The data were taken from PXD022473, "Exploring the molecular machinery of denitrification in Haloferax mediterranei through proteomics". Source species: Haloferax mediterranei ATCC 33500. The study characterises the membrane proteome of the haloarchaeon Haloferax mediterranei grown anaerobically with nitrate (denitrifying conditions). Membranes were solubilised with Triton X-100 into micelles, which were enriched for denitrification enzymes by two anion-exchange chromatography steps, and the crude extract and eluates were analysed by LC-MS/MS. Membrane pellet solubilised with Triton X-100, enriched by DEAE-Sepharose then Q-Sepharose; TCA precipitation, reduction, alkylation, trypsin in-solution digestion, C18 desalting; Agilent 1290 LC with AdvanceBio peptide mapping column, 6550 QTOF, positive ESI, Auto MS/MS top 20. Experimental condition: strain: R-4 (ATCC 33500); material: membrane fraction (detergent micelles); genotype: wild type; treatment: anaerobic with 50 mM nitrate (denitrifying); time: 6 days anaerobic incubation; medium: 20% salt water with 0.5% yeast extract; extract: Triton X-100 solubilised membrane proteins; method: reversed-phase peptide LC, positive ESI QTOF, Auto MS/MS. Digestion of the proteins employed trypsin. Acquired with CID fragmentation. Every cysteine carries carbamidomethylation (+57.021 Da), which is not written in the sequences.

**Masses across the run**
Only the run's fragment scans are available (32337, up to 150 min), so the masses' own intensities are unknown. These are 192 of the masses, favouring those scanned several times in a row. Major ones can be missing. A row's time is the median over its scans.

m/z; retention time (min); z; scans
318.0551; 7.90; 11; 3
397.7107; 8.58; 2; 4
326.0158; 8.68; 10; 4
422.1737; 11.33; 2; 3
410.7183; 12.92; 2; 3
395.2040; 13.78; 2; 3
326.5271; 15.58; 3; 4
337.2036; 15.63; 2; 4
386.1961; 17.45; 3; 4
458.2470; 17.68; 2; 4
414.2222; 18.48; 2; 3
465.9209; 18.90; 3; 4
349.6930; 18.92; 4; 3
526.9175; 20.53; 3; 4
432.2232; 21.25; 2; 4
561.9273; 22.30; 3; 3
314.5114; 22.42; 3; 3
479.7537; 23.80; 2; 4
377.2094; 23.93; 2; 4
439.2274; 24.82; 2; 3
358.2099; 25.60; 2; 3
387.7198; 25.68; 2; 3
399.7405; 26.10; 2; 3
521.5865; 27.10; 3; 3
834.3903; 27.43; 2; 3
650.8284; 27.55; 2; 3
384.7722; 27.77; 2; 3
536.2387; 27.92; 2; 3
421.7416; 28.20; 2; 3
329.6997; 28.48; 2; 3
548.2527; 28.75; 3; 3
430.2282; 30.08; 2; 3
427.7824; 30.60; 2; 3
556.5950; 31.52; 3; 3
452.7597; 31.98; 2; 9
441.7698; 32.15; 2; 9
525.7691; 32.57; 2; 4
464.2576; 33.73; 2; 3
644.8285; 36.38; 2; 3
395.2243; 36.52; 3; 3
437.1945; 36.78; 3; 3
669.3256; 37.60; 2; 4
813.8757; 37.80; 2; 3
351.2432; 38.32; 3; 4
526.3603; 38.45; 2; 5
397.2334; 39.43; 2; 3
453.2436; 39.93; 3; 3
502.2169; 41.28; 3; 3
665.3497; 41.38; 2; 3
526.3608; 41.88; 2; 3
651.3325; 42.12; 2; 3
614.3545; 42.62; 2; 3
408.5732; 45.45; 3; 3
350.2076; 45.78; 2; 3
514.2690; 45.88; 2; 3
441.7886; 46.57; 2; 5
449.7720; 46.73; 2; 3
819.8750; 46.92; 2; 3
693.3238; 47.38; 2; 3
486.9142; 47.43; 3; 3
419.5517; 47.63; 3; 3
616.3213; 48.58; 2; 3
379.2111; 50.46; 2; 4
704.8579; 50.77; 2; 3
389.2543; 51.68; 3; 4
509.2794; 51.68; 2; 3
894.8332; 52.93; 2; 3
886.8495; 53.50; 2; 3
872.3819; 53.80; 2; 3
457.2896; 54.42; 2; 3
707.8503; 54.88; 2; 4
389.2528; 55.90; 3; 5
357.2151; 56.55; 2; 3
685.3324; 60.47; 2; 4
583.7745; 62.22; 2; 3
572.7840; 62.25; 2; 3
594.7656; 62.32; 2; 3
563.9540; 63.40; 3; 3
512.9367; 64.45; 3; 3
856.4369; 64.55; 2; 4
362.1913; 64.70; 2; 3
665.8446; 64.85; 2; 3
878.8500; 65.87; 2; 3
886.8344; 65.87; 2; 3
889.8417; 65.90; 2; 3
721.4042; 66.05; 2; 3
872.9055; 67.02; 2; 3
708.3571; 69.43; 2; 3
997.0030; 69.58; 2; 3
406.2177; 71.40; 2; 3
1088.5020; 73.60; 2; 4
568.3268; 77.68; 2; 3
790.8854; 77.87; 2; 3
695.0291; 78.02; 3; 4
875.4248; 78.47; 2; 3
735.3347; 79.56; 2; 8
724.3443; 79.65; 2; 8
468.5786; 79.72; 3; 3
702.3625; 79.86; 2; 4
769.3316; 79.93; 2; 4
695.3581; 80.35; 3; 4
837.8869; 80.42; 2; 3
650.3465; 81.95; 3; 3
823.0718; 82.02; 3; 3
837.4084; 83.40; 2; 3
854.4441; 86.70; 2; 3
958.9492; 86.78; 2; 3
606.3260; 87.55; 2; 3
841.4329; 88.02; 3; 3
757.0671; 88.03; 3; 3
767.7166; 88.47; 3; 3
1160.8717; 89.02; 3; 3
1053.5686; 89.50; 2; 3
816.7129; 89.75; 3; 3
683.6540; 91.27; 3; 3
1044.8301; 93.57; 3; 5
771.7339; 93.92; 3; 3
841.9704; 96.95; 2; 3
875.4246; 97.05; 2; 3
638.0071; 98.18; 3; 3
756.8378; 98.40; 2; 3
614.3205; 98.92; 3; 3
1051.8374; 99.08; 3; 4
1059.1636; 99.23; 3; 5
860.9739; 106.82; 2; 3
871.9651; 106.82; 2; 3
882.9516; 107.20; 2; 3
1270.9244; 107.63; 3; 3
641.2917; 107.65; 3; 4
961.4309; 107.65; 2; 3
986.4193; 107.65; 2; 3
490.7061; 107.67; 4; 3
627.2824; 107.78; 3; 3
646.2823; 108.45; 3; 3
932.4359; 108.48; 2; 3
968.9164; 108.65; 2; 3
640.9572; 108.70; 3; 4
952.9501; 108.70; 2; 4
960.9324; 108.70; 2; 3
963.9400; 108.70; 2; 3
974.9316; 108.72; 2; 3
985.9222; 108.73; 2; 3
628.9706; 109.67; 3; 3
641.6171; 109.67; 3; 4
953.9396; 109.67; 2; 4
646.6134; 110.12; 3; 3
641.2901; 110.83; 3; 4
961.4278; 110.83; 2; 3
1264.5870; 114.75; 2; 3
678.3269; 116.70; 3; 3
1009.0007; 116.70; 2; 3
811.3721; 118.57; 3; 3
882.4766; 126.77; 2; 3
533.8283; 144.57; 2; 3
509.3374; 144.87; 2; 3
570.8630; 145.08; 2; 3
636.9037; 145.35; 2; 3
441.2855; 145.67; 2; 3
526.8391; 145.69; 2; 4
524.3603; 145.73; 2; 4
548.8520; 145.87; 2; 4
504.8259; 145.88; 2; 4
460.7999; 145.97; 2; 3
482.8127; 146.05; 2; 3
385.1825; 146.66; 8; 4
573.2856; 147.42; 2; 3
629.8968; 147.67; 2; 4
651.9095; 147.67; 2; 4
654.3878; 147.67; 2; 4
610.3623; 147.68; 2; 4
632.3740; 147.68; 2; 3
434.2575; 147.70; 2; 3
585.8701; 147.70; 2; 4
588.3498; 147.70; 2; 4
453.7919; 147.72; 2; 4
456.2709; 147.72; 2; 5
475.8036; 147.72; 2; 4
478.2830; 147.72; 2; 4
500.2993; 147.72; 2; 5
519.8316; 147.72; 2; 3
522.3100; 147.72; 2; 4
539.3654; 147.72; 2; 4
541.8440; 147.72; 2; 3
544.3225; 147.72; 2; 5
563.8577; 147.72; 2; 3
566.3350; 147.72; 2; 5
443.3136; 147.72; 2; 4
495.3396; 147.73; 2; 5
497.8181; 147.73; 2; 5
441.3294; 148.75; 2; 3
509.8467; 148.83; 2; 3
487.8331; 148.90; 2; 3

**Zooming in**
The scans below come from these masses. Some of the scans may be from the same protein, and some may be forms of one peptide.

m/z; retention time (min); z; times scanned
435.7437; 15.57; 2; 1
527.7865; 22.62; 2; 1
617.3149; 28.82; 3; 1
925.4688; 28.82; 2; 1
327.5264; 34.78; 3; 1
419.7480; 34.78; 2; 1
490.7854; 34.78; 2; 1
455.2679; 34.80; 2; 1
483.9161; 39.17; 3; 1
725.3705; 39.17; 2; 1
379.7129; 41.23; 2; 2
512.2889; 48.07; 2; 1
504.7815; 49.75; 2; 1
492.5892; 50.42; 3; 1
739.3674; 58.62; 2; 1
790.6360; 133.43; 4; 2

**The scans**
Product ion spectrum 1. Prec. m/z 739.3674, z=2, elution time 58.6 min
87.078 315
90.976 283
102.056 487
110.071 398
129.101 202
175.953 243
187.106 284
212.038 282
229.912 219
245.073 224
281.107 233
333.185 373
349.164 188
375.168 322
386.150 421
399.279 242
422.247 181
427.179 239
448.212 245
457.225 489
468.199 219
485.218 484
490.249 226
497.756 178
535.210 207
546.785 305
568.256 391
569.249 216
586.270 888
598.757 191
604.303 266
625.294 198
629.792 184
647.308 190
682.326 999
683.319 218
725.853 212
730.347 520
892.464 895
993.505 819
Ranked matches:
#1 [+27.9949]-IEDVTPIPHDGTR (0.90)
From: Small ribosomal subunit protein uS11 (rps11P, I3R8A7)
Interpreted peaks: 110.07 Imm-H, 245.07 int ED, 333.19 y3, 386.15 b3, 448.21 y4, 457.23 a4, 485.22 b4, 546.79 y10^2, 568.26 b5-H2O, 586.27 b5, 604.30 y11^2, 682.33 y6, 683.32 b6, 730.35 parent-H2O^2, 892.46 y8, 993.51 y9

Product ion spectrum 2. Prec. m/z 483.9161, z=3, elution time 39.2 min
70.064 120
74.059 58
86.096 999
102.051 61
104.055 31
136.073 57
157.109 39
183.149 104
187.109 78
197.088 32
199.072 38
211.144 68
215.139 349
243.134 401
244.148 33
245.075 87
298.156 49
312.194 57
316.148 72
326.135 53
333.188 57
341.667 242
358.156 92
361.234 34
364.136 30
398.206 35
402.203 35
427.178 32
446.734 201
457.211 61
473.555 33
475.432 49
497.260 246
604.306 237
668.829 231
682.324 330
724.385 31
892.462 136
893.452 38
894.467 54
Against scan 1, this peptide measures about 27.99 Da lighter. Shared peaks include that scan's y3, y6, y8 and y11^2. Shifted by that mass: that scan's b3 to 358.16.
Ranked matches:
#1 IEDVTPIPHDGTR (0.99)
From: Small ribosomal subunit protein uS11 (rps11P, I3R8A7)
Interpreted peaks: 70.06 Imm-P, 74.06 Imm-T, 86.10 Imm-L/I, 157.11 y1-H2O, 183.15 int PI-CO, 211.14 int PI, 215.14 a2, 243.13 b2, 245.08 int ED, 312.19 int TPI, 316.15 int DVT, 333.19 y3, 341.67 y6^2, 358.16 b3, 398.21 y7^2, 446.73 y8^2, 497.26 y9^2, 604.31 y11^2, 668.83 y12^2, 682.32 y6, 892.46 y8

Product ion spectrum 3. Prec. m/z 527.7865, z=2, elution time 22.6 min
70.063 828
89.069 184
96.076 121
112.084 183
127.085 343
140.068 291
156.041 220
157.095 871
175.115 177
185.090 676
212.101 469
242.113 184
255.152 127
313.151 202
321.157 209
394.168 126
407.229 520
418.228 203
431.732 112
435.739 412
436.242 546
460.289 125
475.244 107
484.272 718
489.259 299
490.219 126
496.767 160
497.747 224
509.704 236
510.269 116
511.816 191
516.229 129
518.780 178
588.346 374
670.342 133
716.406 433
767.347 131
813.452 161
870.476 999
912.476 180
Ranked matches:
#1 SPGPGAQATIR (0.99)
From: Small ribosomal subunit protein uS11 (rps11P, I3R8A7)
Interpreted peaks: 70.06 Imm-P, 157.10 a2, 185.09 b2, 212.10 int GPG, 242.11 b3, 321.16 b4-H2O, 407.23 y8^2, 435.74 y9^2, 460.29 y4, 484.27 y10^2, 518.78 parent-H2O^2, 588.35 y5, 716.41 y7, 813.45 y8, 870.48 y9

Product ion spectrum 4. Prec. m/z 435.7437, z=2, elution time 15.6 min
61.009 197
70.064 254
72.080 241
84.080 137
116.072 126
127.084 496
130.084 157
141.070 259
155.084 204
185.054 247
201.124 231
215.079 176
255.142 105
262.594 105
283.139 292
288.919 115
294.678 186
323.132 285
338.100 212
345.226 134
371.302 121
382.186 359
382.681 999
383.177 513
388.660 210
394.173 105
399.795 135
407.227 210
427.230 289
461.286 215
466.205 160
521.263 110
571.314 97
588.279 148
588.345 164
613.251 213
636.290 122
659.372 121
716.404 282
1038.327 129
Against scan 3, this peptide measures about 184.09 Da lighter. Recurring here: that scan's y5, y7 and y8^2.
Ranked matches:
#1 GPGAQATIR (0.95)
From: Small ribosomal subunit protein uS11 (rps11P, I3R8A7)
Interpreted peaks: 70.06 Imm-P, 127.08 a2, 155.08 b2, 255.14 a4, 283.14 b4, 294.68 y5^2, 394.17 b5-NH3, 407.23 y8^2, 427.23 parent-NH3^2, 571.31 y5-NH3, 588.35 y5, 659.37 y6, 716.40 y7

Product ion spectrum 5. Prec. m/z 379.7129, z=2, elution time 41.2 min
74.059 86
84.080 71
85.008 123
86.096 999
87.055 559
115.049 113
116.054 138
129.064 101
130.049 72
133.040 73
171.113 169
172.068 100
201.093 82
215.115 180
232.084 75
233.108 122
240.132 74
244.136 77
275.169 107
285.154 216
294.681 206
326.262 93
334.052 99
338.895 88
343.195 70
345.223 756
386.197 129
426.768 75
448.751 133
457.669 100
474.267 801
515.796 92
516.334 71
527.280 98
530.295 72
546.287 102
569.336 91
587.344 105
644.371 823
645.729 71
Ranked matches:
#1 [+43.0058]-AGLEIGR (0.85)
#2 other (0.15)
From: Small ribosomal subunit protein uS11 (rps11P, I3R8A7)
Interpreted peaks: 86.10 Imm-L/I, 87.06 a1, 115.05 b1, 171.11 int GL, 172.07 b2, 215.12 y2-NH3, 285.15 b3, 345.22 y3, 474.27 y4, 527.28 b5, 569.34 y5-H2O, 587.34 y5, 644.37 y6

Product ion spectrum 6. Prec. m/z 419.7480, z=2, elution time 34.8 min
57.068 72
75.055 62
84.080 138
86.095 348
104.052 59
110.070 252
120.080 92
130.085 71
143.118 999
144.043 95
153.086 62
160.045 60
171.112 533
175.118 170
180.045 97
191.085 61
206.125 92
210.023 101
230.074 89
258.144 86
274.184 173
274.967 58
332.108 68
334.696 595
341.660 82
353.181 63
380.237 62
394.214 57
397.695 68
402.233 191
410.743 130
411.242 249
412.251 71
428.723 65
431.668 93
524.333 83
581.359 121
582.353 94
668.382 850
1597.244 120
Ranked matches:
#1 GISGLHVR (0.99)
From: Small ribosomal subunit protein uS11 (rps11P, I3R8A7)
Interpreted peaks: 86.10 Imm-L/I, 110.07 Imm-H, 143.12 a2, 171.11 b2, 175.12 y1, 258.14 b3, 274.18 y2, 334.70 y6^2, 394.21 y3-NH3, 410.74 parent-H2O^2, 411.24 y3, 524.33 y4, 581.36 y5, 668.38 y6

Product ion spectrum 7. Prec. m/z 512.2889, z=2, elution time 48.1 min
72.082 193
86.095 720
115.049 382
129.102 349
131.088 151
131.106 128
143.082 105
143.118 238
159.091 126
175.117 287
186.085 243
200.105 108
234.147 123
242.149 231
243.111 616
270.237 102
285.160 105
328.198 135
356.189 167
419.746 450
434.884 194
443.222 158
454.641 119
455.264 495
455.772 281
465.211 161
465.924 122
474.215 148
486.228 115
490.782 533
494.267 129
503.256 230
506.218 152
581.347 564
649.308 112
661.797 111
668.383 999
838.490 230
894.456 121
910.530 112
Compared with scan 6, the neutral mass is about 185.08 Da heavier. Shared peaks include scan 6's y1, y5 and y6. Shifted by that mass: that scan's b2 to 356.19 (b4 here), b3 to 443.22 (b5 here).
Ranked matches:
#1 [+43.0058]-AAGISGLHVR (0.90)
From: Small ribosomal subunit protein uS11 (rps11P, I3R8A7)
Interpreted peaks: 72.08 Imm-V, 86.10 Imm-L/I, 115.05 b1, 175.12 y1, 186.09 b2, 242.15 int AGI, 243.11 b3, 328.20 a4, 356.19 b4, 419.75 y8^2, 443.22 b5, 455.26 y9^2, 581.35 y5, 668.38 y6, 838.49 y8

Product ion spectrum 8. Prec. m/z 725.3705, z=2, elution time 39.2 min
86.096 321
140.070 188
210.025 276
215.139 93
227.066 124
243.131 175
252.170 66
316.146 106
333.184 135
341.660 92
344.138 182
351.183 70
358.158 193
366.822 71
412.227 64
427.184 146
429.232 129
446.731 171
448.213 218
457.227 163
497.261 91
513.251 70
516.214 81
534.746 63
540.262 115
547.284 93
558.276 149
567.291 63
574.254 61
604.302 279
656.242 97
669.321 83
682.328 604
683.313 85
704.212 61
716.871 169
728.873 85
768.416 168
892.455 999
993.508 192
Same neutral mass as scan 2, in a different charge state and at about the same time. Recurring here: that scan's b3, y3, y6, y6^2, y8, y8^2, y9^2 and y11^2.
Ranked matches:
#1 IEDVTPIPHDGTR (0.99)
From: Small ribosomal subunit protein uS11 (rps11P, I3R8A7)
Interpreted peaks: 86.10 Imm-L/I, 215.14 a2, 243.13 b2, 316.15 int DVT, 333.18 y3, 341.66 y6^2, 358.16 b3, 429.23 a4, 446.73 y8^2, 448.21 y4, 457.23 b4, 497.26 y9^2, 540.26 b5-H2O, 558.28 b5, 604.30 y11^2, 682.33 y6, 716.87 parent-NH3^2, 768.42 b7, 892.46 y8, 993.51 y9

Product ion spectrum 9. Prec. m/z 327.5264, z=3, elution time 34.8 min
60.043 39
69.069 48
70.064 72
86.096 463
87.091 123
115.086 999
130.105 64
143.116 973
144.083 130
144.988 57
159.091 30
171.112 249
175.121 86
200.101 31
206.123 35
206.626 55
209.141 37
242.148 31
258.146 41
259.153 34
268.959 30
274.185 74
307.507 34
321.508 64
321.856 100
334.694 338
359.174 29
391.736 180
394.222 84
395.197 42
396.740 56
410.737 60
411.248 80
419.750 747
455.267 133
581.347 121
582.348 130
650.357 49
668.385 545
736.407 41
Relative to scan 7, the neutral mass is about 43.01 Da lighter. The peaks in common include that scan's y1, y5, y6, y8^2 and y9^2. Shifted by that mass: scan 7's b3 to 200.10.
Ranked matches:
#1 AAGISGLHVR (0.99)
From: Small ribosomal subunit protein uS11 (rps11P, I3R8A7)
Interpreted peaks: 86.10 Imm-L/I, 115.09 a2, 143.12 int GI-CO, 171.11 int GI, 175.12 y1, 200.10 b3, 206.12 y3^2, 242.15 int AGI, 258.15 int GIS, 274.19 y2, 321.86 parent-NH3^3, 334.69 y6^2, 394.22 y3-NH3, 410.74 y8-H2O^2, 411.25 y3, 419.75 y8^2, 455.27 y9^2, 581.35 y5, 668.39 y6

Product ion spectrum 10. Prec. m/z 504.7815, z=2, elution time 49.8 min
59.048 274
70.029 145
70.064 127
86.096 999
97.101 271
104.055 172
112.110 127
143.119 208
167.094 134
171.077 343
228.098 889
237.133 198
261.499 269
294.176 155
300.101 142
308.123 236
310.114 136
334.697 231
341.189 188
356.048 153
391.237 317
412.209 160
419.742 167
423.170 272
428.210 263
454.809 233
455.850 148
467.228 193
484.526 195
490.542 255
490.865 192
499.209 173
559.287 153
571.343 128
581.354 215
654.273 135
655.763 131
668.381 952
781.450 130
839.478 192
Ranked matches: unidentified

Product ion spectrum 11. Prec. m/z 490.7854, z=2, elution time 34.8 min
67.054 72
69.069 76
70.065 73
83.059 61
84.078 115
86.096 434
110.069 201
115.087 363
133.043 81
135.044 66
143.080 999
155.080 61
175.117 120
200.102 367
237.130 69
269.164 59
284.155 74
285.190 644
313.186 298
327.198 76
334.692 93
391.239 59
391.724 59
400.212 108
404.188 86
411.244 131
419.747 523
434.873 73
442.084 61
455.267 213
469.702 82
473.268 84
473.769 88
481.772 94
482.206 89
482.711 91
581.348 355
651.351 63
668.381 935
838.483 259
Same neutral mass as scan 9, at another charge and at about the same time. The peaks in common include that scan's b3, y1, y3, y5, y6, y6^2, y8^2 and y9^2.
Ranked matches:
#1 AAGISGLHVR (0.99)
From: Small ribosomal subunit protein uS11 (rps11P, I3R8A7)
Interpreted peaks: 86.10 Imm-L/I, 110.07 Imm-H, 115.09 a2, 143.08 b2, 175.12 y1, 200.10 b3, 285.19 a4, 313.19 b4, 334.69 y6^2, 391.24 y7^2, 400.21 b5, 411.24 y3, 419.75 y8^2, 455.27 y9^2, 481.77 parent-H2O^2, 581.35 y5, 651.35 y6-NH3, 668.38 y6, 838.48 y8

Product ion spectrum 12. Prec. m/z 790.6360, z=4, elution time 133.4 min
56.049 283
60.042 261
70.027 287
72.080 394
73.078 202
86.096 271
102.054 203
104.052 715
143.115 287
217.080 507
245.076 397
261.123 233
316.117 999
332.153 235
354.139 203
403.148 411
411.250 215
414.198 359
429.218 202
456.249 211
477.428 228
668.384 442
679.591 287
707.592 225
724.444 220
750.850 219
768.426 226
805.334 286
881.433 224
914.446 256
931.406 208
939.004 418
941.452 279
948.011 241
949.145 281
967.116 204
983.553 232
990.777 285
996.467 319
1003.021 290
Ranked matches: no reliable match

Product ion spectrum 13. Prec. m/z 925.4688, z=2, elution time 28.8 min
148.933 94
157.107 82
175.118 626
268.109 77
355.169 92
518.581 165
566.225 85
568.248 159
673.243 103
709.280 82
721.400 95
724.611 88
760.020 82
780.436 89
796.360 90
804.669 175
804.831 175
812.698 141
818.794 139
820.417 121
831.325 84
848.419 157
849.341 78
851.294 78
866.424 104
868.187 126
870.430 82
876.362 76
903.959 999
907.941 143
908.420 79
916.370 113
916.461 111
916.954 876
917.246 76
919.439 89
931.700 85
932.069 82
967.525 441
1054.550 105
Ranked matches:
#1 GPGGNQNK[+43.0058]SPGPGAQATIR (0.30)
#2 other (0.70)
From: Small ribosomal subunit protein uS11 (rps11P, I3R8A7), if the peptide is right
Interpreted peaks: 157.11 y1-H2O, 175.12 y1, 796.36 b8, 848.42 y17^2, 967.53 y10, 1054.55 y11

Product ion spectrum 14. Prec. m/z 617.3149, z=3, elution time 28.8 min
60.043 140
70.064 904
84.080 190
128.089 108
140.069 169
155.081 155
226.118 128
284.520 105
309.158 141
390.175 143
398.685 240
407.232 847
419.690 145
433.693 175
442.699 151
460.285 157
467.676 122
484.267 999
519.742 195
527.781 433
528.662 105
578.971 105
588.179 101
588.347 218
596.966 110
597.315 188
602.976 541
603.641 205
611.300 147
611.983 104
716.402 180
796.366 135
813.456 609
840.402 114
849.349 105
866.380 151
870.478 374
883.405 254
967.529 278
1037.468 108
Ranked matches:
#1 GPGGNQNK[+43.0058]SPGPGAQATIR (0.35)
#2 other (0.65)
From: Small ribosomal subunit protein uS11 (rps11P, I3R8A7), if the peptide is right
Interpreted peaks: 60.04 Imm-S, 70.06 Imm-P, 155.08 b2, 226.12 int PGA, 390.18 b8-NH3^2, 398.69 b8^2, 407.23 y8^2, 433.69 b9-NH3^2, 460.29 y4, 484.27 y10^2, 527.78 y11^2, 588.35 y5, 611.30 parent-H2O^3, 716.40 y7, 796.37 b8, 813.46 y8, 866.38 b9-NH3, 870.48 y9, 883.41 b9, 967.53 y10, 1037.47 b11

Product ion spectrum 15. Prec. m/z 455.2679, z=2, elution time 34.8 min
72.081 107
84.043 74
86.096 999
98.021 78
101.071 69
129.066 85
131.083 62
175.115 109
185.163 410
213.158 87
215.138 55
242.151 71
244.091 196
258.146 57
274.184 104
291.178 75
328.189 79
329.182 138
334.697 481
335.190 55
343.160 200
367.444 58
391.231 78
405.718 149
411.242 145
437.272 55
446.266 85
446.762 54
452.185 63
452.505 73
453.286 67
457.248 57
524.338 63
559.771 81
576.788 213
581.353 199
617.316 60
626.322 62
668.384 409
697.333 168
Compared with scan 11, this peptide measures about 71.03 Da lighter. Shared peaks include scan 11's y3, y5, y6, y6^2 and y7^2. Moved by the same mass: scan 11's b3 to 129.07 (b2 here), b4 to 242.15 (b3 here), b5 to 329.18 (b4 here).
Ranked matches:
#1 AGISGLHVR (0.99)
From: Small ribosomal subunit protein uS11 (rps11P, I3R8A7)
Interpreted peaks: 72.08 Imm-V, 86.10 Imm-L/I, 101.07 a2, 129.07 b2, 242.15 b3, 258.15 int GIS, 274.18 y2, 291.18 y5^2, 329.18 b4, 334.70 y6^2, 391.23 y7^2, 411.24 y3, 446.27 parent-H2O^2, 446.76 parent-NH3^2, 524.34 y4, 581.35 y5, 668.38 y6

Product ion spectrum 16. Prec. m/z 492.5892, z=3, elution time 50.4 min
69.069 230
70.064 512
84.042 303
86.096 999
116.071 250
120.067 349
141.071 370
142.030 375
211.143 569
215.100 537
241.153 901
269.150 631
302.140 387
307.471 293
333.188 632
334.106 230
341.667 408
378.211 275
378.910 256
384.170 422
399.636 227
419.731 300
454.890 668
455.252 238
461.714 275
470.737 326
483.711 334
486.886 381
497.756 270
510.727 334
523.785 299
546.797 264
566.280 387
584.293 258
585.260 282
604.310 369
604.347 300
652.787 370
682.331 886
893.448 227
Ranked matches:
#1 [+26.0157]-IEDVTPIPHDGTR (0.30)
#2 other (0.70)
From: Small ribosomal subunit protein uS11 (rps11P, I3R8A7), if the peptide is right
Interpreted peaks: 70.06 Imm-P, 86.10 Imm-L/I, 211.14 int PI, 241.15 a2, 269.15 b2, 333.19 y3, 341.67 y6^2, 384.17 b3, 546.80 y10^2, 566.28 b5-H2O, 584.29 b5, 604.31 y11^2, 682.33 y6

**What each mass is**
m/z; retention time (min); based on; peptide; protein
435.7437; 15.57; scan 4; GPGAQATIR; rps11P
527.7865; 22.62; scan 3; SPGPGAQATIR; rps11P
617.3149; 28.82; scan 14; GPGGNQNK[+43.0058]SPGPGAQATIR (only a guess); rps11P, if the peptide is right
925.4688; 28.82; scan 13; GPGGNQNK[+43.0058]SPGPGAQATIR (only a guess); rps11P, if the peptide is right
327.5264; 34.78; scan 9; AAGISGLHVR; rps11P
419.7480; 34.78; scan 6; GISGLHVR; rps11P
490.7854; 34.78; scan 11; AAGISGLHVR; rps11P
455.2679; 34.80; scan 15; AGISGLHVR; rps11P
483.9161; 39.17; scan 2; IEDVTPIPHDGTR; rps11P
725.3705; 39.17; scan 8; IEDVTPIPHDGTR; rps11P
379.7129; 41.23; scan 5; [+43.0058]-AGLEIGR; rps11P
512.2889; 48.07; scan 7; [+43.0058]-AAGISGLHVR; rps11P
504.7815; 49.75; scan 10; unlabelled; -
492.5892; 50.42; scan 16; [+26.0157]-IEDVTPIPHDGTR (only a guess); rps11P, if the peptide is right
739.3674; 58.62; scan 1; [+27.9949]-IEDVTPIPHDGTR; rps11P
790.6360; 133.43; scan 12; unlabelled; -

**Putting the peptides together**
- Scans 1, 2, 3, 4, 5, 6, 7, 8, 9, 11 and 15: 7 peptides of Small ribosomal subunit protein uS11 (rps11P, I3R8A7). These scans cover residues 69-78, 89-99 and 104-123 of its 130 residues. Scans 13, 14 and 16 may belong here too.